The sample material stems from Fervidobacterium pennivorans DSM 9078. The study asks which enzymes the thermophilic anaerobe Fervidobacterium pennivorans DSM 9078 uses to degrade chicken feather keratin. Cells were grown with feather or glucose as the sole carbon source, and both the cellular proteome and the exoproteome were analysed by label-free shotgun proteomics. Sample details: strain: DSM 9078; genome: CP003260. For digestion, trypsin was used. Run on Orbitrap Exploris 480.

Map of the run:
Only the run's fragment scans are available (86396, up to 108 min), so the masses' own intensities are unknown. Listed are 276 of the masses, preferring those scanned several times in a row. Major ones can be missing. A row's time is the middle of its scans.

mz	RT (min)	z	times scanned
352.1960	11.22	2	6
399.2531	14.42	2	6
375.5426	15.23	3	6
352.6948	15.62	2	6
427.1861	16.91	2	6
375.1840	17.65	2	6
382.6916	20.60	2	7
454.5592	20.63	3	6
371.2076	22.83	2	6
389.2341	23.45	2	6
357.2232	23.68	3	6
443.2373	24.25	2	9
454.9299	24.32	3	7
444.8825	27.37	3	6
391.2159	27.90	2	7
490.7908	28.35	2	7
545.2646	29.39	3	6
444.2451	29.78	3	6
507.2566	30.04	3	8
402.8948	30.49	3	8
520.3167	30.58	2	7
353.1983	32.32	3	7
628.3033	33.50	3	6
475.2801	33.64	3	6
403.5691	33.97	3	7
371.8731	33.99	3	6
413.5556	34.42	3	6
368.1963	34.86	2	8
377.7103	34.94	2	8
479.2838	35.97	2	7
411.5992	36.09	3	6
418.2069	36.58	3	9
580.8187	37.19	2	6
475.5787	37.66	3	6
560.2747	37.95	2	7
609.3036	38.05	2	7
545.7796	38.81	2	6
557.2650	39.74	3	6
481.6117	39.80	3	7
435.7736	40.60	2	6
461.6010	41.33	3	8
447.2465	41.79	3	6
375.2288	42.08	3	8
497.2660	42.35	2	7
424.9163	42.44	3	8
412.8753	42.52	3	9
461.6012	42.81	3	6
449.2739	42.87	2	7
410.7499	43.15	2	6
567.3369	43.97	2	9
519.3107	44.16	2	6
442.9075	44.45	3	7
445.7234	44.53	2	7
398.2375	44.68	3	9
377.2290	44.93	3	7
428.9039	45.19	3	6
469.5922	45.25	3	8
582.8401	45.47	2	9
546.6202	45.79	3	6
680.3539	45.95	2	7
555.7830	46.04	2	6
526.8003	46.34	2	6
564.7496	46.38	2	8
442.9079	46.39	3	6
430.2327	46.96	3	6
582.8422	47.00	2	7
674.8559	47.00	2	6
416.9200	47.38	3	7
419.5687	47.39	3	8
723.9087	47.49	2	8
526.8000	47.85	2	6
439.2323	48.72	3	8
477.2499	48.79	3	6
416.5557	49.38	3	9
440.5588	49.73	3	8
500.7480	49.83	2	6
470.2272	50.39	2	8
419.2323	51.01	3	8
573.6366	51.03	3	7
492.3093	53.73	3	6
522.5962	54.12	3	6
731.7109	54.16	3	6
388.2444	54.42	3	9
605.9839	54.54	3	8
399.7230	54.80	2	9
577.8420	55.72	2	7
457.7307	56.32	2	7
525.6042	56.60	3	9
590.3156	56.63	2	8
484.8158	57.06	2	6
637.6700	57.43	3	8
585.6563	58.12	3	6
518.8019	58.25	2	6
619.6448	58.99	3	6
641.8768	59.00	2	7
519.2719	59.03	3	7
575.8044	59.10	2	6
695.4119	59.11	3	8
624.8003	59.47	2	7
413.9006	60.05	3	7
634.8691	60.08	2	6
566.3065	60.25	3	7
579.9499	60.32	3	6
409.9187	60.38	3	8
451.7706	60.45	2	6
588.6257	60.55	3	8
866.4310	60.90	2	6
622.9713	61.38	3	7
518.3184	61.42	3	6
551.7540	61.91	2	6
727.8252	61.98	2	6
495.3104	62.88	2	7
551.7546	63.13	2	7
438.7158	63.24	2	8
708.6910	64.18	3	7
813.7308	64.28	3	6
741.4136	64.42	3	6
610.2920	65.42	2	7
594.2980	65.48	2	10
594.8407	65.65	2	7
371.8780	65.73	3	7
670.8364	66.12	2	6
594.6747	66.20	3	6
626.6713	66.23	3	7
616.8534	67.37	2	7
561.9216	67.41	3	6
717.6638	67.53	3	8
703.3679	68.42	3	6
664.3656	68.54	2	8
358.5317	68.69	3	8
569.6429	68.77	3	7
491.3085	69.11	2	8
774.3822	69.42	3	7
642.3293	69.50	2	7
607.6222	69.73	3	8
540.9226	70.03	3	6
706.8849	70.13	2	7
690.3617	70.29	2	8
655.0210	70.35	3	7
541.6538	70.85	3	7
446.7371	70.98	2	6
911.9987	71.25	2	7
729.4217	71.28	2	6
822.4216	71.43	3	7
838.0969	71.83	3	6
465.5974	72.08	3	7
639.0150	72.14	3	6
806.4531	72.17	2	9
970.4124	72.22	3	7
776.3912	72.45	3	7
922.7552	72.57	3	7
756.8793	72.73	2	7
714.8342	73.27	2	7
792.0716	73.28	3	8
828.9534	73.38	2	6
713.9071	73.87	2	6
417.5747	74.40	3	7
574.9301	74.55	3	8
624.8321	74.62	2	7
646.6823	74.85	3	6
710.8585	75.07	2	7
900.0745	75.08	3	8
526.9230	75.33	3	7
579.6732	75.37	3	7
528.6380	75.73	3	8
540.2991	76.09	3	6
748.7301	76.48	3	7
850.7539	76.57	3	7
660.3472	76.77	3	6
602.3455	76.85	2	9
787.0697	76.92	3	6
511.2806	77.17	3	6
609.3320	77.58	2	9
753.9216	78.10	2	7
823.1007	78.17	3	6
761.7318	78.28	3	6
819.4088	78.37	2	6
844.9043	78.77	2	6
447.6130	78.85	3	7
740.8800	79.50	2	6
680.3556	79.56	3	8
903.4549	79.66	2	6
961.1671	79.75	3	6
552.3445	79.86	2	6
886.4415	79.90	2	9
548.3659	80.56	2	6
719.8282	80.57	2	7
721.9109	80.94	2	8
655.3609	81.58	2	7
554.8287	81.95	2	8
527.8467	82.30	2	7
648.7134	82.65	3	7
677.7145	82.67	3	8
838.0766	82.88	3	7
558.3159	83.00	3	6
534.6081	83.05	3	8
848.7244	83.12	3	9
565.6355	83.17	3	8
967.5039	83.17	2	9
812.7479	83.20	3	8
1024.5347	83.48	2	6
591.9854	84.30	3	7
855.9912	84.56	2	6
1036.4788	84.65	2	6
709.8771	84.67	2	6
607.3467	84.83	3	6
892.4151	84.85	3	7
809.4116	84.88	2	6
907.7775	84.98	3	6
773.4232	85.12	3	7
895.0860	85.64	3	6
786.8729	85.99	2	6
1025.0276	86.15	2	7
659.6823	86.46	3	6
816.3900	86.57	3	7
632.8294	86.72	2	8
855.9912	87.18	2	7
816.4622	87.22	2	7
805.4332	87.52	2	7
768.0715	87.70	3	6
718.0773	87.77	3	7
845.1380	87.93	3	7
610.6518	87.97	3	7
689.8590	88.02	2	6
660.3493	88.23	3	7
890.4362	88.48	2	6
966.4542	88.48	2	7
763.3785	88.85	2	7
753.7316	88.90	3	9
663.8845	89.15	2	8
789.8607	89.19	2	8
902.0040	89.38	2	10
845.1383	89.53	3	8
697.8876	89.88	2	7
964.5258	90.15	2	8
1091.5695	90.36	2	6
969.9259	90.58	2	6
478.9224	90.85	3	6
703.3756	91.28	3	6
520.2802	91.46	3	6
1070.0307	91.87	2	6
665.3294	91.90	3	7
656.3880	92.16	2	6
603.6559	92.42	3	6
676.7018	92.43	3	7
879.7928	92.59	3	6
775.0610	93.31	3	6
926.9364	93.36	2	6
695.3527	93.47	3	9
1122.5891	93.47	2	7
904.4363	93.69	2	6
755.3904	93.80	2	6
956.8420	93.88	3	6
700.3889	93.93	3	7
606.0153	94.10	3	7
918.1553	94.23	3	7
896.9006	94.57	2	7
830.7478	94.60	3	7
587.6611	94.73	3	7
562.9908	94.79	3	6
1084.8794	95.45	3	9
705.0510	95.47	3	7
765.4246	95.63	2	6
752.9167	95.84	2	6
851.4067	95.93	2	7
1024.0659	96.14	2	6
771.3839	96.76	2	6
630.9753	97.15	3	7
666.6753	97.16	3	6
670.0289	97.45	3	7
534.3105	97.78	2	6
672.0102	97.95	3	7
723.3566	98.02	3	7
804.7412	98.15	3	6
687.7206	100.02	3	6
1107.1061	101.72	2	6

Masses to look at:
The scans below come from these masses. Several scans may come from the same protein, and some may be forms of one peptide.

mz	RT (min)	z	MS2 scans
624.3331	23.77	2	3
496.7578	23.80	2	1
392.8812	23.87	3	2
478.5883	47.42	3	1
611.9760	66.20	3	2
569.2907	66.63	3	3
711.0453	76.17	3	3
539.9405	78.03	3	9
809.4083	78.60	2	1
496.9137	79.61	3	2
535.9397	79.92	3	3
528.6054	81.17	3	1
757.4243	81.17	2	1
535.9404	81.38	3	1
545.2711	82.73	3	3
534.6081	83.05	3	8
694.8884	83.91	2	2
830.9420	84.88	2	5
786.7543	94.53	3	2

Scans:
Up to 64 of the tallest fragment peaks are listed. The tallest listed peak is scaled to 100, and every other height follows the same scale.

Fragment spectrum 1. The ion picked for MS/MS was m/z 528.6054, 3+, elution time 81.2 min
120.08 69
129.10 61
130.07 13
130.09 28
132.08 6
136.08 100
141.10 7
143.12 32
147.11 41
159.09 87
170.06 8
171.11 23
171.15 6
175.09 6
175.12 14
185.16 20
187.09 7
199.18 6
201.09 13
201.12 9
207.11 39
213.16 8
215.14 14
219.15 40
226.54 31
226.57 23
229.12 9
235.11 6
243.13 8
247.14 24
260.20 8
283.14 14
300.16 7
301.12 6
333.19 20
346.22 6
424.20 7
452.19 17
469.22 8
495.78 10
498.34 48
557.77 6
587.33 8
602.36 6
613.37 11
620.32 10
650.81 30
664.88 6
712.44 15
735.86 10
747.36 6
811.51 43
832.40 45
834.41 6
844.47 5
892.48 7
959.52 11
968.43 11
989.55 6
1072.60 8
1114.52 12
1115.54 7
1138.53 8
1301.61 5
Fragment annotation:
* 129.10 = y1-H2O+
* 130.09 = y1-NH3+
* 143.12 = a2+
* 147.11 = y1+
* 159.09 = Imm-W
* 171.11 = b2+
* 283.14 = internal D(-18.01)GK
* 333.19 = y2+
* 469.22 = internal WD(-18.01)GK
* 557.77 = y9++
* 620.32 = y4+
* 650.81 = y10++
* 735.86 = y12++
* 832.40 = y6+
Top candidate: IGLWD(-18.01)GKPDTWWK
Est. probability: 0.45
Other contenders: LGLWD(-18.01)GKPDTWWK (0.45)
Protein: ABC-type dipeptide transport system, periplasmic component (Ferpe_0761, H9UBI5)

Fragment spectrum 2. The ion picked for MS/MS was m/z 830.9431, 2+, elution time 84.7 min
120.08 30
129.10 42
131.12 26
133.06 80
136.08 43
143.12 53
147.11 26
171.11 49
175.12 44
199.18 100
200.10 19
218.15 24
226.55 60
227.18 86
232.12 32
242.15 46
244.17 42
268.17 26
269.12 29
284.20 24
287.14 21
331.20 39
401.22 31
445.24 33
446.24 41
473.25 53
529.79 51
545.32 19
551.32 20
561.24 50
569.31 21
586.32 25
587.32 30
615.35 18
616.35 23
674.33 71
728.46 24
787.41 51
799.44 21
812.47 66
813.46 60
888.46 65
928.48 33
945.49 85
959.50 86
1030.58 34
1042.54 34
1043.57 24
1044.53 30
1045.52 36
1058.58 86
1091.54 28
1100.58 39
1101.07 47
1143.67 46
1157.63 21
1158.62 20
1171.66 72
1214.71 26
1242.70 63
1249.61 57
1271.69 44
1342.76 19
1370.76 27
Fragment annotation:
* 120.08 = Imm-F
* 133.06 = y1+
* 136.08 = Imm-Y
* 269.12 = internal AQS-H2O
* 287.14 = internal AQS
* 473.25 = b8++
* 529.79 = b9++
* 928.48 = b8-NH3+
* 945.49 = b8+
* 1030.58 = a9+
* 1058.58 = b9+
* 1143.67 = a10+
* 1171.66 = b10+
* 1214.71 = a11+
* 1242.70 = b11+
* 1342.76 = a12+
* 1370.76 = b12+
Top candidate: RPYGPFLNIIAQSAN
Est. probability: 0.75
Other contenders: other (0.25)
Protein: ABC-type dipeptide transport system, periplasmic component (Ferpe_0761, H9UBI5), if the peptide is right

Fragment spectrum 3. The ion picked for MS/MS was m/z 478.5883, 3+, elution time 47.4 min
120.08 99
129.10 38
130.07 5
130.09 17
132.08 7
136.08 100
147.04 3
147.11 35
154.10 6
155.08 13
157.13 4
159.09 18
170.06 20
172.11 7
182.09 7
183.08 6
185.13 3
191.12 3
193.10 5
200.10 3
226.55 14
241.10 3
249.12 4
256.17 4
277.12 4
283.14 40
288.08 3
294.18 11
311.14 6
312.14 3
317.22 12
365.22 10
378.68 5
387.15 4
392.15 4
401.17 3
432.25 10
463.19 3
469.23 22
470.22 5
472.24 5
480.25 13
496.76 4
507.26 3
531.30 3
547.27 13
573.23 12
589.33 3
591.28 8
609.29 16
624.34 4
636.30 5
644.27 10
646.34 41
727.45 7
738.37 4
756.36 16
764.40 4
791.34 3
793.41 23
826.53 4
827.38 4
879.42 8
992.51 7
Fragment annotation:
* 129.10 = y1-H2O+
* 130.09 = y1-NH3+
* 147.11 = y1+
* 159.09 = Imm-W
* 496.76 = y8++
* 507.26 = y4+
* 624.34 = y11++
* 636.30 = y5+
* 764.40 = y6+
* 879.42 = y7+
* 992.51 = y8+
Top candidate: WAAILDKETC(+57.02)VK
Est. probability: 0.90
Protein: ABC-type dipeptide transport system, periplasmic component (Ferpe_0761, H9UBI5)

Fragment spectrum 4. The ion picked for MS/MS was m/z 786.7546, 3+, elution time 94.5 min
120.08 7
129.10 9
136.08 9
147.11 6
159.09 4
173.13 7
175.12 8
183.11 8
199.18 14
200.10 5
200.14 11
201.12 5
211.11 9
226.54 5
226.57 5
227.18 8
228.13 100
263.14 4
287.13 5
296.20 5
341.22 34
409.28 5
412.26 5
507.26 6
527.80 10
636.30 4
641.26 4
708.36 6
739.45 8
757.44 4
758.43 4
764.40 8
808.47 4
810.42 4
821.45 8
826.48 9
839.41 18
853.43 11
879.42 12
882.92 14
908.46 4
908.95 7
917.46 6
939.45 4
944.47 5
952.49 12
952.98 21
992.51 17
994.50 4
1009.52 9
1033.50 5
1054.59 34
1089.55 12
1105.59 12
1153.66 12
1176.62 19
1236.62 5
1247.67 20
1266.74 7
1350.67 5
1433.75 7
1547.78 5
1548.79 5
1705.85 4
Against scan 3, this peptide measures about 924.50 Da heavier. Shared peaks include scan 3's y1+, y4+, y5+, y6+, y7+ and y8+.
Fragment annotation:
* 129.10 = y1-H2O+
* 147.11 = y1+
* 159.09 = Imm-W
* 199.18 = internal II-CO
* 200.10 = internal AQ
* 200.14 = a2+
* 211.11 = b2-NH3+
* 227.18 = internal II
* 228.13 = b2+
* 287.13 = internal AQS
* 341.22 = b3+
* 412.26 = internal NIIA
* 507.26 = y4+
* 636.30 = y5+
* 708.36 = y12-H2O++
* 764.40 = y6+
* 853.43 = y15++
* 879.42 = y7+
* 908.46 = y16-H2O++
* 908.95 = y16-NH3++
* 917.46 = y16++
* 944.47 = y17-NH3++
* 952.98 = y17++
* 992.51 = y8+
* 1009.52 = y18++
* 1105.59 = y9+
* 1176.62 = y10+
* 1247.67 = y11+
* 1433.75 = y12+
* 1547.78 = y13+
* 1548.79 = y13+ isotope
* 1705.85 = y15+
Top candidate: LNIIAQSANWAAILDKETC(+57.02)VK
Est. probability: 0.99
Protein: ABC-type dipeptide transport system, periplasmic component (Ferpe_0761, H9UBI5)

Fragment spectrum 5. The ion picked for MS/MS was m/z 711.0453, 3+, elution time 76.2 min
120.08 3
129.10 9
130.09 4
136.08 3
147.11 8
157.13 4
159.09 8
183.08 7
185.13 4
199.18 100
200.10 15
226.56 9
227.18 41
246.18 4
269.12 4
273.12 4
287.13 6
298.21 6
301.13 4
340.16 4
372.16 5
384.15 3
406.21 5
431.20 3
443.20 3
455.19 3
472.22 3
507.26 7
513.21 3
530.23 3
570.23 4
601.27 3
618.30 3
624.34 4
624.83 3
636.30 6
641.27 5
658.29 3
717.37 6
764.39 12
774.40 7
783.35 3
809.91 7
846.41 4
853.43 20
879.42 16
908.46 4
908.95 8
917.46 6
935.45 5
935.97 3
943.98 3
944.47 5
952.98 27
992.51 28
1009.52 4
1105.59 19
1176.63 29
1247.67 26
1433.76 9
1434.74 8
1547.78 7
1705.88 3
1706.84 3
Compared with scan 4, the neutral mass is about 227.13 Da lighter. Shared peaks include scan 4's y10+, y11+, y12+, y13+, y15++, y16++, y17++ and y18++.
Fragment annotation:
* 129.10 = y1-H2O+
* 130.09 = y1-NH3+
* 147.11 = y1+
* 157.13 = internal IA-CO
* 159.09 = Imm-W
* 185.13 = internal IA
* 199.18 = a2+
* 200.10 = internal AQ
* 227.18 = b2+
* 246.18 = y2+
* 269.12 = internal AQS-H2O
* 273.12 = internal SAN
* 287.13 = internal AQS
* 298.21 = b3+
* 301.13 = internal NW
* 372.16 = internal ANW
* 406.21 = y3+
* 431.20 = y7-H2O++
* 443.20 = internal ANWA
* 507.26 = y4+
* 618.30 = y5-H2O+
* 636.30 = y5+
* 717.37 = y12++
* 764.39 = y6+
* 774.40 = y13++
* 809.91 = y14++
* 853.43 = y15++
* 879.42 = y7+
* 908.46 = y16-H2O++
* 908.95 = y16-NH3++
* 917.46 = y16++
* 943.98 = y17-H2O++
* 944.47 = y17-NH3++
* 952.98 = y17++
* 992.51 = y8+
* 1009.52 = y18++
* 1105.59 = y9+
* 1176.63 = y10+
* 1247.67 = y11+
* 1433.76 = y12+
* 1547.78 = y13+
Top candidate: IIAQSANWAAILDKETC(+57.02)VK
Est. probability: 0.99
Protein: ABC-type dipeptide transport system, periplasmic component (Ferpe_0761, H9UBI5)

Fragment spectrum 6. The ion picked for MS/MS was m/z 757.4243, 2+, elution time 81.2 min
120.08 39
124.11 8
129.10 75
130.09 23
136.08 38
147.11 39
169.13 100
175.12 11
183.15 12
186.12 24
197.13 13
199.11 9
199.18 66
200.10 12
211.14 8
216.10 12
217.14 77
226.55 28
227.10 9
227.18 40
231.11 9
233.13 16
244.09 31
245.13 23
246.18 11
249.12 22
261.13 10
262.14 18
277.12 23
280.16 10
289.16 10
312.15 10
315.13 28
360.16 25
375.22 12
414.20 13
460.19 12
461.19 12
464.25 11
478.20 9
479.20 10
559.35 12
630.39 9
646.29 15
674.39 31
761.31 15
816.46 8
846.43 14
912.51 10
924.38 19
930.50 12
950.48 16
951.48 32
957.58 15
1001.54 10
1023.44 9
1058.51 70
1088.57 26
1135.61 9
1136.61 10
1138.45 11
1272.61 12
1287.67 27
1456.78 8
Against scan 5, this peptide measures about 617.28 Da lighter. The peaks in common include that scan's b2+ and y1+. Moved by the same mass: scan 5's y7+ to 262.14 (y2+ here), y8+ to 375.22 (y3+ here), y10+ to 559.35 (y5+ here), y11+ to 630.39 (y6+ here), y12+ to 816.46 (y7+ here).
Fragment annotation:
* 129.10 = y1-H2O+
* 130.09 = y1-NH3+
* 147.11 = y1+
* 199.18 = a2+
* 227.18 = b2+
* 262.14 = y2+
* 375.22 = y3+
* 559.35 = y5+
* 630.39 = y6+
* 816.46 = y7+
* 930.50 = y8+
* 1001.54 = y9+
* 1088.57 = y10+
* 1287.67 = y12+
Top candidate: IIAQSANWAAILDK
Est. probability: 0.99
Protein: ABC-type dipeptide transport system, periplasmic component (Ferpe_0761, H9UBI5)

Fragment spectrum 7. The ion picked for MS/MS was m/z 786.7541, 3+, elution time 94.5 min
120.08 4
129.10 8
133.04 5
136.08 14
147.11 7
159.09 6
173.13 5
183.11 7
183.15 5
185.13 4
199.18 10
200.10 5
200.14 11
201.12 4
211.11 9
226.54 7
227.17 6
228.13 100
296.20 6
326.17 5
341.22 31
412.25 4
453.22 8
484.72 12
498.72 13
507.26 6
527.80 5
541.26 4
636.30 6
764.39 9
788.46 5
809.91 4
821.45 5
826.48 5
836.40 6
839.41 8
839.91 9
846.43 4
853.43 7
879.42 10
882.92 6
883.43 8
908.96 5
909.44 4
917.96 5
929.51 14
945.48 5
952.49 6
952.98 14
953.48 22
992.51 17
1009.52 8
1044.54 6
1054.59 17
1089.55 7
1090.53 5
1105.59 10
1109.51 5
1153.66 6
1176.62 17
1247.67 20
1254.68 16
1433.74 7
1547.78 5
Same precursor as scan 4 and at about the same time. Shared peaks include scan 4's y9+, y10+, y11+, y12+, y13+, y15++, y17++ and y18++.
Fragment annotation:
* 129.10 = y1-H2O+
* 133.04 = Imm-C(cam)
* 147.11 = y1+
* 159.09 = Imm-W
* 185.13 = internal IA
* 199.18 = internal II-CO
* 200.10 = internal AQ
* 200.14 = a2+
* 211.11 = b2-NH3+
* 227.17 = internal II
* 228.13 = b2+
* 341.22 = b3+
* 412.25 = internal NIIA
* 507.26 = y4+
* 636.30 = y5+
* 764.39 = y6+
* 809.91 = y14++
* 853.43 = y15++
* 879.42 = y7+
* 908.96 = y16-NH3++
* 952.98 = y17++
* 953.48 = y17++ isotope
* 992.51 = y8+
* 1009.52 = y18++
* 1105.59 = y9+
* 1176.62 = y10+
* 1247.67 = y11+
* 1433.74 = y12+
* 1547.78 = y13+
Top candidate: LNIIAQSANWAAILDKETC(+57.02)VK
Est. probability: 0.99
Protein: ABC-type dipeptide transport system, periplasmic component (Ferpe_0761, H9UBI5)

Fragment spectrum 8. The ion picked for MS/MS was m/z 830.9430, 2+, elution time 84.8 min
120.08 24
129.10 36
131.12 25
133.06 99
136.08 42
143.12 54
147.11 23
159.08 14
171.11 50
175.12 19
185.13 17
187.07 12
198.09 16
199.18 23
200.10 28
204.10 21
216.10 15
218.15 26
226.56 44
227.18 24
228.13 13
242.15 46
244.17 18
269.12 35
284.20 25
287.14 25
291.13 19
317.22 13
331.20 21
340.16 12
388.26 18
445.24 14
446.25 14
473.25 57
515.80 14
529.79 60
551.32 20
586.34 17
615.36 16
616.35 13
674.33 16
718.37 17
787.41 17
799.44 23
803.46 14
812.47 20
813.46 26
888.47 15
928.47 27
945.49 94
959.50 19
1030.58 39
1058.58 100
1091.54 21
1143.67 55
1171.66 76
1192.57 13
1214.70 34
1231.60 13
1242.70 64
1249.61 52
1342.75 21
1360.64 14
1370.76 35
Fragment annotation:
* 120.08 = Imm-F
* 133.06 = y1+
* 136.08 = Imm-Y
* 159.08 = internal SA
* 185.13 = internal IA
* 187.07 = y2-NH3+
* 198.09 = internal QS-H2O
* 199.18 = internal II-CO
* 200.10 = internal AQ
* 204.10 = y2+
* 216.10 = internal QS
* 227.18 = internal II
* 228.13 = internal LN
* 269.12 = internal AQS-H2O
* 287.14 = internal AQS
* 291.13 = y3+
* 473.25 = b8++
* 529.79 = b9++
* 586.34 = b10++
* 718.37 = b6+
* 928.47 = b8-NH3+
* 945.49 = b8+
* 1030.58 = a9+
* 1058.58 = b9+
* 1143.67 = a10+
* 1171.66 = b10+
* 1214.70 = a11+
* 1242.70 = b11+
* 1370.76 = b12+
Top candidate: RPYGPFLNIIAQSAN
Est. probability: 0.99
Protein: ABC-type dipeptide transport system, periplasmic component (Ferpe_0761, H9UBI5)

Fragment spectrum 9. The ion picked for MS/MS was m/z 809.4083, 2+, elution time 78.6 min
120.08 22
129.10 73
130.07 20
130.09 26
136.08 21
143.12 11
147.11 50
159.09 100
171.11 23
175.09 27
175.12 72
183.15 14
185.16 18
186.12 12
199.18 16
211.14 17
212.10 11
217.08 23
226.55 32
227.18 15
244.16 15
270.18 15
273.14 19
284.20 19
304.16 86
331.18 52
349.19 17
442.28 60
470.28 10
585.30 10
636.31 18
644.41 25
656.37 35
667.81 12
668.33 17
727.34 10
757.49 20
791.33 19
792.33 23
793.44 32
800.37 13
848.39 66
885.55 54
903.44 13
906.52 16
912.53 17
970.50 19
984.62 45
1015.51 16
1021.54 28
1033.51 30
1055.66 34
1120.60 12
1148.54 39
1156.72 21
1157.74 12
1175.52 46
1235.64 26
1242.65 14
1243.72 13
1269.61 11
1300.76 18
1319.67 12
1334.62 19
Fragment annotation:
* 129.10 = y1-H2O+
* 130.09 = y1-NH3+
* 143.12 = a2+
* 147.11 = y1+
* 159.09 = Imm-W
* 171.11 = b2+
* 284.20 = b3+
* 331.18 = y2-H2O+
* 349.19 = y2+
* 470.28 = b4+
* 585.30 = b5+
* 636.31 = y4+
* 667.81 = y10++
* 727.34 = b12-H2O++
* 848.39 = y6+
* 1015.51 = y8-H2O+
* 1033.51 = y8+
* 1148.54 = y9+
* 1269.61 = b11+
* 1334.62 = y10+
Top candidate: IGLWDGKPDTWW(+15.99)K
Est. probability: 0.45
Other contenders: LGLWDGKPDTWW(+15.99)K (0.45)
Protein: ABC-type dipeptide transport system, periplasmic component (Ferpe_0761, H9UBI5)

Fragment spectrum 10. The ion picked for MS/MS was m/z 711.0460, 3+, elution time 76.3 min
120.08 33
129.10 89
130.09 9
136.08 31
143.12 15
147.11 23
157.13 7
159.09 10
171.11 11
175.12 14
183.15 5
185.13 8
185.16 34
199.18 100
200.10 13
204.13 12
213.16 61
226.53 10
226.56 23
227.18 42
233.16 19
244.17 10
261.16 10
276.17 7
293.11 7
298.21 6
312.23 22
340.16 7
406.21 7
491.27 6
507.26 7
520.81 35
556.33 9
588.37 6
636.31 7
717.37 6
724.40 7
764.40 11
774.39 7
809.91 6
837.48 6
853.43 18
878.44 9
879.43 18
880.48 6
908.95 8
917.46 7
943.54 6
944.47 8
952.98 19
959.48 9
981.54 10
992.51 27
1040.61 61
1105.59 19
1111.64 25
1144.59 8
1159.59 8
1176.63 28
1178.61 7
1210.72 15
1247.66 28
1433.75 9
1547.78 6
The same precursor as scan 5 and at about the same time. The peaks in common include that scan's y12+, y12++, y13+, y13++, y14++, y15++, y16++ and y17++.
Fragment annotation:
* 129.10 = y1-H2O+
* 130.09 = y1-NH3+
* 147.11 = y1+
* 159.09 = Imm-W
* 199.18 = a2+
* 227.18 = b2+
* 298.21 = b3+
* 406.21 = y3+
* 507.26 = y4+
* 717.37 = y12++
* 764.40 = y6+
* 774.39 = y13++
* 809.91 = y14++
* 853.43 = y15++
* 879.43 = y7+
* 908.95 = y16-NH3++
* 917.46 = y16++
* 944.47 = y17-NH3++
* 952.98 = y17++
* 992.51 = y8+
* 1105.59 = y9+
* 1159.59 = y10-NH3+
* 1176.63 = y10+
* 1247.66 = y11+
* 1433.75 = y12+
* 1547.78 = y13+
Top candidate: IIAQSANWAAILDKETC(+57.02)VK
Est. probability: 0.99
Protein: ABC-type dipeptide transport system, periplasmic component (Ferpe_0761, H9UBI5)

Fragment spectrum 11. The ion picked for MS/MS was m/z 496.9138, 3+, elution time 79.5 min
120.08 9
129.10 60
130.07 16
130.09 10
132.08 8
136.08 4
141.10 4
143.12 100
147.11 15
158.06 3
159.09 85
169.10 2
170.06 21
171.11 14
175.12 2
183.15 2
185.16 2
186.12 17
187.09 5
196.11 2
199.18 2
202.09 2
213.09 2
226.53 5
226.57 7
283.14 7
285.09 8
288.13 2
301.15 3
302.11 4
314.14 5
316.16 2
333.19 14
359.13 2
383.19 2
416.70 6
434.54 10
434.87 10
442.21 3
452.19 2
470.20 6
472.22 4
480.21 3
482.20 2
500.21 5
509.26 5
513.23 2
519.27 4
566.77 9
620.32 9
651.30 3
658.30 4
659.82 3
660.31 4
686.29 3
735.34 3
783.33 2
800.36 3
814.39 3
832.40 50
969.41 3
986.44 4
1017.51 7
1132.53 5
Fragment annotation:
* 129.10 = y1-H2O+
* 130.09 = y1-NH3+
* 143.12 = a2+
* 147.11 = y1+
* 159.09 = Imm-W
* 171.11 = b2+
* 186.12 = internal GK
* 213.09 = internal PD
* 288.13 = internal TW
* 301.15 = internal DGK
* 302.11 = internal WD
* 314.14 = internal PDT
* 316.16 = y2-NH3+
* 333.19 = y2+
* 359.13 = internal WDG
* 416.70 = y6++
* 472.22 = b4+
* 500.21 = internal PDTW
* 509.26 = y8++
* 519.27 = y3+
* 566.77 = y9++
* 620.32 = y4+
* 651.30 = y10-NH3++
* 659.82 = y10++
* 686.29 = internal PDTWW
* 735.34 = y5+
* 814.39 = y6-H2O+
* 832.40 = y6+
* 1017.51 = y8+
* 1132.53 = y9+
Top candidate: GLWDGKPDTWWK
Est. probability: 0.99
Protein: ABC-type dipeptide transport system, periplasmic component (Ferpe_0761, H9UBI5)

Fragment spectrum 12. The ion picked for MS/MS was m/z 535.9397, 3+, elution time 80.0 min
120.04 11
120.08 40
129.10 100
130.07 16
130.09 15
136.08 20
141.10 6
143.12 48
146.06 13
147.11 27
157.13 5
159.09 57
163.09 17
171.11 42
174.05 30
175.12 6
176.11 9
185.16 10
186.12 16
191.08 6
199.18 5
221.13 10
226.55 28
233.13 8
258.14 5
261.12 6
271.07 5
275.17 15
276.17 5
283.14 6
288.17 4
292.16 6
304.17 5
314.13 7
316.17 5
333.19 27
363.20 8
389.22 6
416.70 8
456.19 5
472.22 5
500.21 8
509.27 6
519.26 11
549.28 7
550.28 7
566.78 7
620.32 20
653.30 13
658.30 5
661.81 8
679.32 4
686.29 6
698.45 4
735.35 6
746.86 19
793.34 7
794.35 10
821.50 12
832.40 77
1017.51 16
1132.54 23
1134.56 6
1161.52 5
Fragment annotation:
* 129.10 = y1-H2O+
* 130.09 = y1-NH3+
* 143.12 = a2+
* 147.11 = y1+
* 159.09 = Imm-W
* 171.11 = b2+
* 186.12 = internal GK
* 276.17 = internal LW(+3.99)-CO
* 304.17 = internal LW(+3.99)
* 314.13 = internal PDT
* 316.17 = y2-NH3+
* 333.19 = y2+
* 416.70 = y6++
* 500.21 = internal PDTW
* 509.27 = y8++
* 519.26 = y3+
* 566.78 = y9++
* 620.32 = y4+
* 653.30 = y10-NH3++
* 661.81 = y10++
* 686.29 = internal PDTWW
* 735.35 = y5+
* 746.86 = y12++
* 832.40 = y6+
* 1017.51 = y8+
* 1132.54 = y9+
Top candidate: IGLW(+3.99)DGKPDTWWK
Est. probability: 0.45
Other contenders: LGLW(+3.99)DGKPDTWWK (0.45)
Protein: ABC-type dipeptide transport system, periplasmic component (Ferpe_0761, H9UBI5)

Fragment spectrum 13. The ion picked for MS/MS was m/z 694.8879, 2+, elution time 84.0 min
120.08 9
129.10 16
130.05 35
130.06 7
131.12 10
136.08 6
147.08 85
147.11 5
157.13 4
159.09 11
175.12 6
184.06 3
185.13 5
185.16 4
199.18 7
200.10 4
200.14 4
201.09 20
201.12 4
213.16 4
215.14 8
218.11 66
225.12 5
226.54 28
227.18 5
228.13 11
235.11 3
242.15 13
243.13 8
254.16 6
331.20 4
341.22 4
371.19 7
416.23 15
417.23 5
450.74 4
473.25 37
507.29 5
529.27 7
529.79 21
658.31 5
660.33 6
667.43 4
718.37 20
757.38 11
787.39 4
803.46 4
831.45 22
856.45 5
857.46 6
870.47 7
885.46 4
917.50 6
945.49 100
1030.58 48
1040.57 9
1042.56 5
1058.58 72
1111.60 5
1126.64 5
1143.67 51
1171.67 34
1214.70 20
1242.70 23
Compared with scan 8, the neutral mass is about 272.11 Da lighter. Shared peaks include scan 8's b6+, b8+, b8++, b9+, b9++, b10+ and b11+.
Fragment annotation:
* 120.08 = Imm-F
* 130.05 = y1-NH3+
* 136.08 = Imm-Y
* 147.08 = y1+
* 157.13 = internal IA-CO
* 185.13 = internal IA
* 199.18 = internal II-CO
* 200.10 = y2-H2O+
* 200.14 = internal LN-CO
* 201.09 = y2-NH3+
* 218.11 = y2+
* 227.18 = internal II
* 228.13 = internal LN
* 254.16 = b2+
* 331.20 = y3+
* 341.22 = internal LNI
* 416.23 = b7++
* 417.23 = b3+
* 473.25 = b8++
* 529.79 = b9++
* 718.37 = b6+
* 803.46 = a7+
* 831.45 = b7+
* 917.50 = a8+
* 945.49 = b8+
* 1030.58 = a9+
* 1040.57 = b9-H2O+
* 1058.58 = b9+
* 1143.67 = a10+
* 1171.67 = b10+
* 1214.70 = a11+
* 1242.70 = b11+
Top candidate: RPYGPFLNIIAQ
Est. probability: 0.99
Protein: ABC-type dipeptide transport system, periplasmic component (Ferpe_0761, H9UBI5)

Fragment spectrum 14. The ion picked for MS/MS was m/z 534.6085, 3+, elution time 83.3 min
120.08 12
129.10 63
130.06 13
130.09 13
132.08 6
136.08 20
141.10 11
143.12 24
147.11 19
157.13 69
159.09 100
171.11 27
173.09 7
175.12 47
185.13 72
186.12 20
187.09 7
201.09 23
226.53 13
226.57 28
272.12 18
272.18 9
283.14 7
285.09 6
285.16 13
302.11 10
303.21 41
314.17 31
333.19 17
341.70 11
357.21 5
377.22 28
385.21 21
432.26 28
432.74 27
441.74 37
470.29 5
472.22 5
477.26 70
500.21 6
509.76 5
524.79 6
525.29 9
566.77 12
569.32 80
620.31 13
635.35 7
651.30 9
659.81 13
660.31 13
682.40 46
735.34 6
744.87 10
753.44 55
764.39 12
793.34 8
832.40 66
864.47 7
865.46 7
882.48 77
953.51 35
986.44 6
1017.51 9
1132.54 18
Fragment annotation:
* 129.10 = y1-H2O+
* 130.09 = y1-NH3+
* 143.12 = a2+
* 147.11 = y1+
* 159.09 = Imm-W
* 171.11 = b2+
* 333.19 = y2+
* 472.22 = internal GLWD
* 500.21 = internal PDTW
* 566.77 = y9++
* 620.31 = y4+
* 651.30 = y10-NH3++
* 659.81 = y10++
* 660.31 = y10++ isotope
* 735.34 = y5+
* 744.87 = y12++
* 832.40 = y6+
* 1017.51 = y8+
* 1132.54 = y9+
Top candidate: IGLWDGKPDTWWK
Est. probability: 0.50
Other contenders: LGLWDGKPDTWWK (0.50)
Protein: ABC-type dipeptide transport system, periplasmic component (Ferpe_0761, H9UBI5)

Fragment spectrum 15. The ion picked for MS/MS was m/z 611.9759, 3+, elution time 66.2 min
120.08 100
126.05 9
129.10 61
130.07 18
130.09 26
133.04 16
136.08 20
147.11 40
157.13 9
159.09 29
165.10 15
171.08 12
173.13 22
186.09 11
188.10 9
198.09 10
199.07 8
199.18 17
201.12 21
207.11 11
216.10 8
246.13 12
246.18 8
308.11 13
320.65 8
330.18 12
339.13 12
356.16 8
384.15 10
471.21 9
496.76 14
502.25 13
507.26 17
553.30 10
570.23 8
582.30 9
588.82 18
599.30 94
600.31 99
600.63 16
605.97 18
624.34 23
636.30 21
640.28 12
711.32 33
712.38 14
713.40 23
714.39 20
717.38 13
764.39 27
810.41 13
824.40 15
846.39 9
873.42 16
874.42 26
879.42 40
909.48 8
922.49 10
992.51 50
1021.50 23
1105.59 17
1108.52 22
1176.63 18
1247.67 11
Relative to scan 5, the neutral mass is about 297.21 Da lighter. The peaks in common include that scan's y5+, y6+, y7+, y8+, y9+, y10+, y11+ and y12++.
Fragment annotation:
* 129.10 = y1-H2O+
* 130.09 = y1-NH3+
* 133.04 = Imm-C(cam)
* 147.11 = y1+
* 159.09 = Imm-W
* 188.10 = a2+
* 198.09 = b2-H2O+
* 199.07 = b2-NH3+
* 216.10 = b2+
* 246.18 = y2+
* 384.15 = b4-NH3+
* 496.76 = y8++
* 507.26 = y4+
* 553.30 = y9++
* 570.23 = b5-NH3+
* 588.82 = y10++
* 605.97 = p-H2O+++
* 624.34 = y11++
* 636.30 = y5+
* 640.28 = b6-H2O+
* 711.32 = b7-H2O+
* 717.38 = y12++
* 764.39 = y6+
* 824.40 = b8-H2O+
* 879.42 = y7+
* 992.51 = y8+
* 1105.59 = y9+
* 1176.63 = y10+
* 1247.67 = y11+
Top candidate: QSANWAAILDKETC(+57.02)VK
Est. probability: 0.99
Protein: ABC-type dipeptide transport system, periplasmic component (Ferpe_0761, H9UBI5)

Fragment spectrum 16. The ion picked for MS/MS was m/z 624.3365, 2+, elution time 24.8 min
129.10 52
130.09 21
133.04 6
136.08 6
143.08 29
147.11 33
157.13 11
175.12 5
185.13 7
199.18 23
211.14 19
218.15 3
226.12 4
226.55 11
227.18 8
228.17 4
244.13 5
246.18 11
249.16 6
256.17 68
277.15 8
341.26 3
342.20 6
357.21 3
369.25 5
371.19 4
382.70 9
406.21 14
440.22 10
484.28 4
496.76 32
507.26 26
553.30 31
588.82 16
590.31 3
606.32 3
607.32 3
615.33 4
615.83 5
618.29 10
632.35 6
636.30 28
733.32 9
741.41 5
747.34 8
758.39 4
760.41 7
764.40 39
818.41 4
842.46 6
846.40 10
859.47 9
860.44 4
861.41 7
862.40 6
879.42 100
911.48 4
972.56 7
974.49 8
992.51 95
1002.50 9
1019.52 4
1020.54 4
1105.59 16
Compared with scan 3, this peptide measures about 186.08 Da lighter. Recurring here: that scan's y1+, y4+, y5+, y6+, y7+, y8+ and y8++.
Fragment annotation:
* 129.10 = y1-H2O+
* 130.09 = y1-NH3+
* 133.04 = Imm-C(cam)
* 143.08 = b2+
* 147.11 = y1+
* 157.13 = internal AI-CO
* 185.13 = internal AI
* 199.18 = internal IL-CO
* 227.18 = internal IL
* 228.17 = a3+
* 244.13 = internal DK
* 246.18 = y2+
* 256.17 = b3+
* 341.26 = a4+
* 342.20 = internal ILD
* 357.21 = internal LDK
* 369.25 = b4+
* 382.70 = y6++
* 406.21 = y3+
* 440.22 = y7++
* 484.28 = b5+
* 496.76 = y8++
* 507.26 = y4+
* 553.30 = y9++
* 588.82 = y10++
* 615.33 = p-H2O++
* 615.83 = p-H2O++ isotope
* 618.29 = y5-H2O+
* 636.30 = y5+
* 741.41 = b7+
* 764.40 = y6+
* 842.46 = b8+
* 861.41 = y7-H2O+
* 862.40 = y7-NH3+
* 879.42 = y7+
* 974.49 = y8-H2O+
* 992.51 = y8+
* 1002.50 = b9+
* 1105.59 = y9+
Top candidate: AAILDKETC(+57.02)VK
Est. probability: 0.99
Protein: ABC-type dipeptide transport system, periplasmic component (Ferpe_0761, H9UBI5)

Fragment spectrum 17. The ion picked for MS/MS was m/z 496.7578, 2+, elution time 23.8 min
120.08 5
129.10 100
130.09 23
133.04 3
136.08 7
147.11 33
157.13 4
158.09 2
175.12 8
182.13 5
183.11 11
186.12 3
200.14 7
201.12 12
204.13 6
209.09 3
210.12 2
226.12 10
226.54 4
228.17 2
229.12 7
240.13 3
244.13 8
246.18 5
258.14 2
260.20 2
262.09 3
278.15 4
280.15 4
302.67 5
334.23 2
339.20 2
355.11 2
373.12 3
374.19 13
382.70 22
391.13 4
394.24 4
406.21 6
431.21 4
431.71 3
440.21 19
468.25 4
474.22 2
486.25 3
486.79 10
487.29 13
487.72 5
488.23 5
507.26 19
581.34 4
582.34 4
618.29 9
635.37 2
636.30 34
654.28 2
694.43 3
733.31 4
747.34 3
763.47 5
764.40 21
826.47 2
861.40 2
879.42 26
Against scan 16, this peptide measures about 255.16 Da lighter. The peaks in common include scan 16's y2+, y3+, y4+, y5+, y6+, y6++, y7+ and y7++. Shifted by that mass: scan 16's b5+ to 229.12 (b2+ here), b7+ to 486.25 (b4+ here), b9+ to 747.34 (b6+ here).
Fragment annotation:
* 129.10 = y1-H2O+
* 130.09 = y1-NH3+
* 133.04 = Imm-C(cam)
* 147.11 = y1+
* 201.12 = a2+
* 228.17 = y2-H2O+
* 229.12 = b2+
* 240.13 = internal KE-H2O
* 244.13 = internal DK
* 246.18 = y2+
* 258.14 = internal KE
* 262.09 = internal TC(+57.02)
* 339.20 = b3-H2O+
* 373.12 = internal ETC(+57.02)-H2O
* 374.19 = y6-NH3++
* 382.70 = y6++
* 391.13 = internal ETC(+57.02)
* 406.21 = y3+
* 431.21 = y7-H2O++
* 431.71 = y7-NH3++
* 440.21 = y7++
* 468.25 = b4-H2O+
* 486.25 = b4+
* 507.26 = y4+
* 618.29 = y5-H2O+
* 636.30 = y5+
* 747.34 = b6+
* 764.40 = y6+
* 879.42 = y7+
Top candidate: LDKETC(+57.02)VK
Est. probability: 0.99
Protein: ABC-type dipeptide transport system, periplasmic component (Ferpe_0761, H9UBI5)

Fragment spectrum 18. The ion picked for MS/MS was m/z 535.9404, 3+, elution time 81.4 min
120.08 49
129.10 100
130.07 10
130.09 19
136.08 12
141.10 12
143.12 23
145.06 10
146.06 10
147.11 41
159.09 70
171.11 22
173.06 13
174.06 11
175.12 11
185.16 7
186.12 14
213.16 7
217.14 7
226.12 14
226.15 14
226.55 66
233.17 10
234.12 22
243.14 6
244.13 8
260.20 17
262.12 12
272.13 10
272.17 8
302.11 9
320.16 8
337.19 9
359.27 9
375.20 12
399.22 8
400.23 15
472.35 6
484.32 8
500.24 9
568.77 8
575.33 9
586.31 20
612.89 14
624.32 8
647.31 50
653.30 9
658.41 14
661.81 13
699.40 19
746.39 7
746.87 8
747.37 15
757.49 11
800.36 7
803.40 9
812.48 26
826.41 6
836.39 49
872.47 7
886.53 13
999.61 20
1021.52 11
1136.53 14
Fragment annotation:
* 129.10 = y1-H2O+
* 130.09 = y1-NH3+
* 143.12 = a2+
* 147.11 = y1+
* 159.09 = Imm-W
* 171.11 = b2+
* 320.16 = y2-NH3+
* 337.19 = y2+
* 568.77 = y9++
* 624.32 = y4+
* 653.30 = y10-NH3++
* 661.81 = y10++
* 746.87 = y12++
* 803.40 = p++
* 836.39 = y6+
* 1021.52 = y8+
* 1136.53 = y9+
Top candidate: IGLWDGKPDTWW(+3.99)K
Est. probability: 0.45
Other contenders: LGLWDGKPDTWW(+3.99)K (0.45)
Protein: ABC-type dipeptide transport system, periplasmic component (Ferpe_0761, H9UBI5)

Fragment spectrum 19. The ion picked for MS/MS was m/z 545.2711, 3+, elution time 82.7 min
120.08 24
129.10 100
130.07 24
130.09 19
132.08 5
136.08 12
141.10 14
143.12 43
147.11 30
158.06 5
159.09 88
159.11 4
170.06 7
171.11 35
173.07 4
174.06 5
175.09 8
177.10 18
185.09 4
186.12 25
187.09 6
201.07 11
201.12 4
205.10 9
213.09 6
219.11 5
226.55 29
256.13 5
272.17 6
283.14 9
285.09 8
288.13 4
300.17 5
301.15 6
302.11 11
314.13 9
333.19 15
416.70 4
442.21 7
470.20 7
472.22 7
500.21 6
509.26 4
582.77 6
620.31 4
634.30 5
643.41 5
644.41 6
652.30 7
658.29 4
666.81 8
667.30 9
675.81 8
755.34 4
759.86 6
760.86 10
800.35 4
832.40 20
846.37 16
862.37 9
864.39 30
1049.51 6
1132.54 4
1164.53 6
Fragment annotation:
* 129.10 = y1-H2O+
* 130.09 = y1-NH3+
* 143.12 = a2+
* 147.11 = y1+
* 159.09 = Imm-W
* 171.11 = b2+
* 185.09 = internal PD-CO
* 186.12 = internal GK
* 213.09 = internal PD
* 272.17 = internal LW-CO
* 300.17 = internal LW
* 301.15 = internal DGK
* 302.11 = internal WD
* 314.13 = internal PDT
* 333.19 = y2+
* 472.22 = internal GLWD
* 582.77 = y9++
* 634.30 = y4-H2O+
* 652.30 = y4+
* 666.81 = y10-H2O++
* 667.30 = y10-H2O++ isotope
* 675.81 = y10++
* 760.86 = y12++
* 846.37 = y6-H2O+
* 864.39 = y6+
* 1049.51 = y8+
* 1164.53 = y9+
Top candidate: IGLWDGKPDTW(+31.99)WK
Est. probability: 0.40
Other contenders: LGLWDGKPDTW(+31.99)WK (0.40); other (0.20)
Protein: ABC-type dipeptide transport system, periplasmic component (Ferpe_0761, H9UBI5)

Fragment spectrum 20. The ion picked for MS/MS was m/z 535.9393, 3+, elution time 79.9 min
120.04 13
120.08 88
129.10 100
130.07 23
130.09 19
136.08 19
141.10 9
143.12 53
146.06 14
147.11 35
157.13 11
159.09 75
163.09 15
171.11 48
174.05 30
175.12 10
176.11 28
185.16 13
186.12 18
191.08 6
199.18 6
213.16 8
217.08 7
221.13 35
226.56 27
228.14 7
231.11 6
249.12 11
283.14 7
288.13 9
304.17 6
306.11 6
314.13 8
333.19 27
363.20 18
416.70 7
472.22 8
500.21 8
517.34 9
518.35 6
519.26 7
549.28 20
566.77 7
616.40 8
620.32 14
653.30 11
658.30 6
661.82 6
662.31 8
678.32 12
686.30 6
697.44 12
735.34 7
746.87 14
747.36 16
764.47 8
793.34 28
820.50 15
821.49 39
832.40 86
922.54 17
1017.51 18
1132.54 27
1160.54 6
Fragment annotation:
* 129.10 = y1-H2O+
* 130.09 = y1-NH3+
* 143.12 = a2+
* 147.11 = y1+
* 159.09 = Imm-W
* 171.11 = b2+
* 314.13 = internal PDT
* 333.19 = y2+
* 416.70 = y6++
* 500.21 = internal PDTW
* 566.77 = y9++
* 620.32 = y4+
* 653.30 = y10-NH3++
* 661.82 = y10++
* 662.31 = y10++ isotope
* 735.34 = y5+
* 746.87 = y12++
* 747.36 = y12++ isotope
* 832.40 = y6+
* 1017.51 = y8+
* 1132.54 = y9+
Top candidate: IGLW(+3.99)DGKPDTWWK
Est. probability: 0.45
Other contenders: LGLW(+3.99)DGKPDTWWK (0.45)
Protein: ABC-type dipeptide transport system, periplasmic component (Ferpe_0761, H9UBI5)

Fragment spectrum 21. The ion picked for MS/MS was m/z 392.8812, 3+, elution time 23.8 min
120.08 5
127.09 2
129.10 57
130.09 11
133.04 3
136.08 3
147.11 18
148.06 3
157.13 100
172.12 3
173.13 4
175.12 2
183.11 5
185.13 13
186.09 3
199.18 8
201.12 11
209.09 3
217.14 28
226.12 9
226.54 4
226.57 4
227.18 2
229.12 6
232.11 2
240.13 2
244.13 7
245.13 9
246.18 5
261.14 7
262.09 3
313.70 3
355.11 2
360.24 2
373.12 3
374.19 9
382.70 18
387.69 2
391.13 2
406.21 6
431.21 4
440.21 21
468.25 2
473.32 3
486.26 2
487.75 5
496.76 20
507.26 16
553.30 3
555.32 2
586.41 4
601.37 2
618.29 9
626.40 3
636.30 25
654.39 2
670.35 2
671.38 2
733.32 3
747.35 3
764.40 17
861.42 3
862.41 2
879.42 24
Relative to scan 16, this peptide measures about 71.04 Da lighter. Recurring here: that scan's y4+, y5+, y6+, y6++, y7+, y7++, y8++ and y9++. Shifted by that mass: that scan's b3+ to 185.13 (b2+ here).
Fragment annotation:
* 129.10 = y1-H2O+
* 130.09 = y1-NH3+
* 133.04 = Imm-C(cam)
* 147.11 = y1+
* 157.13 = a2+
* 185.13 = b2+
* 199.18 = internal IL-CO
* 201.12 = internal LD-CO
* 227.18 = internal IL
* 229.12 = internal LD
* 244.13 = internal DK
* 246.18 = y2+
* 262.09 = internal TC(+57.02)
* 373.12 = internal ETC(+57.02)-H2O
* 374.19 = y6-NH3++
* 382.70 = y6++
* 391.13 = internal ETC(+57.02)
* 406.21 = y3+
* 431.21 = y7-H2O++
* 440.21 = y7++
* 486.26 = internal LDKE
* 487.75 = y8-H2O++
* 496.76 = y8++
* 507.26 = y4+
* 553.30 = y9++
* 618.29 = y5-H2O+
* 636.30 = y5+
* 764.40 = y6+
* 861.42 = y7-H2O+
* 879.42 = y7+
Top candidate: AILDKETC(+57.02)VK
Est. probability: 0.99
Protein: ABC-type dipeptide transport system, periplasmic component (Ferpe_0761, H9UBI5)

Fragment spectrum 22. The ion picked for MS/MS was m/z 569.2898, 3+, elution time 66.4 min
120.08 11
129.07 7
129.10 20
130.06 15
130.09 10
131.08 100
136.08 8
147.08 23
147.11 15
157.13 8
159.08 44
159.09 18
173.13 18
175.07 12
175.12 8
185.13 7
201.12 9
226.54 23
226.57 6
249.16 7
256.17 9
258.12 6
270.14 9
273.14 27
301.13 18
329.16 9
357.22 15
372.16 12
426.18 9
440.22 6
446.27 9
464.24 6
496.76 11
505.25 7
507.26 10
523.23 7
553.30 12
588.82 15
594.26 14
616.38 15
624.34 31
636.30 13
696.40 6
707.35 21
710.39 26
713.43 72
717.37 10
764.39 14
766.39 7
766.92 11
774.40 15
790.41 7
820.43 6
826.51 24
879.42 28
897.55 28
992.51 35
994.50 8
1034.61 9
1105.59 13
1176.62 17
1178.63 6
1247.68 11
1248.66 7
Relative to scan 15, the neutral mass is about 128.06 Da lighter. Recurring here: that scan's y8++, y9+, y9++, y10+, y10++, y11+, y11++ and y12++.
Fragment annotation:
* 129.10 = y1-H2O+
* 130.09 = y1-NH3+
* 131.08 = a2+
* 147.11 = y1+
* 157.13 = internal AI-CO
* 159.08 = b2+
* 159.09 = Imm-W
* 185.13 = internal AI
* 256.17 = internal AAI
* 258.12 = internal WA
* 273.14 = internal NW-CO
* 301.13 = internal NW
* 329.16 = internal WAA
* 372.16 = internal ANW
* 440.22 = y7++
* 496.76 = y8++
* 507.26 = y4+
* 553.30 = y9++
* 588.82 = y10++
* 624.34 = y11++
* 636.30 = y5+
* 717.37 = y12++
* 764.39 = y6+
* 774.40 = y13++
* 879.42 = y7+
* 992.51 = y8+
* 1105.59 = y9+
* 1176.62 = y10+
* 1247.68 = y11+
Top candidate: SANWAAILDKETC(+57.02)VK
Est. probability: 0.99
Protein: ABC-type dipeptide transport system, periplasmic component (Ferpe_0761, H9UBI5)

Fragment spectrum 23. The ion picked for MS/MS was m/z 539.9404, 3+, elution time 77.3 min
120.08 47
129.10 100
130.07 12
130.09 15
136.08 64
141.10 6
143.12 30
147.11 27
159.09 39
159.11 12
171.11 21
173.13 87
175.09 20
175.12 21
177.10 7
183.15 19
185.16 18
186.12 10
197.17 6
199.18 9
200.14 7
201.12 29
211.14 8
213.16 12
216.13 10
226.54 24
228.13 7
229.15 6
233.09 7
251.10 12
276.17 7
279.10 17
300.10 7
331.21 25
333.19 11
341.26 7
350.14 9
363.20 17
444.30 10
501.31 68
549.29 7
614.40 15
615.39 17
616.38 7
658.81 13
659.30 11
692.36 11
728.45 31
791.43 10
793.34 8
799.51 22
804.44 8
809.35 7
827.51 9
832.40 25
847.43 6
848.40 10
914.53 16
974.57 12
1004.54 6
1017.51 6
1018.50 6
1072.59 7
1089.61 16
Fragment annotation:
* 129.10 = y1-H2O+
* 130.09 = y1-NH3+
* 143.12 = a2+
* 147.11 = y1+
* 159.09 = Imm-W
* 171.11 = b2+
* 333.19 = y2+
* 658.81 = y10-H2O++
* 659.30 = y10-NH3++
* 832.40 = y6+
* 1017.51 = y8+
Top candidate: IGLW(+15.99)DGKPDTWWK
Est. probability: 0.20
Other contenders: LGLW(+15.99)DGKPDTWWK (0.20); other (0.60)
Protein: ABC-type dipeptide transport system, periplasmic component (Ferpe_0761, H9UBI5), if the peptide is right

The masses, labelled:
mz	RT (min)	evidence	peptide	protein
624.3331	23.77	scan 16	AAILDKETC(+57.02)VK	ABC-type dipeptide transport system, periplasmic component (H9UBI5)
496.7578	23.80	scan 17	LDKETC(+57.02)VK	ABC-type dipeptide transport system, periplasmic component (H9UBI5)
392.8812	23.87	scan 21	AILDKETC(+57.02)VK	ABC-type dipeptide transport system, periplasmic component (H9UBI5)
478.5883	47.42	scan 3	WAAILDKETC(+57.02)VK	ABC-type dipeptide transport system, periplasmic component (H9UBI5)
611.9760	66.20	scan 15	QSANWAAILDKETC(+57.02)VK	ABC-type dipeptide transport system, periplasmic component (H9UBI5)
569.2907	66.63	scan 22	SANWAAILDKETC(+57.02)VK	ABC-type dipeptide transport system, periplasmic component (H9UBI5)
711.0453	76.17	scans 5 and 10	IIAQSANWAAILDKETC(+57.02)VK	ABC-type dipeptide transport system, periplasmic component (H9UBI5)
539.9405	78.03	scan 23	IGLW(+15.99)DGKPDTWWK (only a guess)	ABC-type dipeptide transport system, periplasmic component (H9UBI5), if the peptide is right
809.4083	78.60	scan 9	IGLWDGKPDTWW(+15.99)K (I or L uncertain)	ABC-type dipeptide transport system, periplasmic component (H9UBI5)
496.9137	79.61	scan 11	GLWDGKPDTWWK	ABC-type dipeptide transport system, periplasmic component (H9UBI5)
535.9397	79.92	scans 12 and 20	IGLW(+3.99)DGKPDTWWK (I or L uncertain)	ABC-type dipeptide transport system, periplasmic component (H9UBI5)
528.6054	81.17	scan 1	IGLWD(-18.01)GKPDTWWK (I or L uncertain)	ABC-type dipeptide transport system, periplasmic component (H9UBI5)
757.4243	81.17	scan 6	IIAQSANWAAILDK	ABC-type dipeptide transport system, periplasmic component (H9UBI5)
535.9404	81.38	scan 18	IGLWDGKPDTWW(+3.99)K (I or L uncertain)	ABC-type dipeptide transport system, periplasmic component (H9UBI5)
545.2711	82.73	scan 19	IGLWDGKPDTW(+31.99)WK (I or L uncertain)	ABC-type dipeptide transport system, periplasmic component (H9UBI5)
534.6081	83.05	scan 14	IGLWDGKPDTWWK (I or L uncertain)	ABC-type dipeptide transport system, periplasmic component (H9UBI5)
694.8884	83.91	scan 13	RPYGPFLNIIAQ	ABC-type dipeptide transport system, periplasmic component (H9UBI5)
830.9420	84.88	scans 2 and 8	RPYGPFLNIIAQSAN	ABC-type dipeptide transport system, periplasmic component (H9UBI5)
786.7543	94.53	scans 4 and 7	LNIIAQSANWAAILDKETC(+57.02)VK	ABC-type dipeptide transport system, periplasmic component (H9UBI5)

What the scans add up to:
- Scans 1, 3, 4, 5, 6, 7, 8, 9, 10, 11, 12, 13, 14, 15, 16, 17, 18, 19, 20, 21 and 22: 13 peptides of ABC-type dipeptide transport system, periplasmic component (Ferpe_0761, H9UBI5). These scans cover residues 197-236 of its 615 residues. Scans 2 and 23 may belong here too.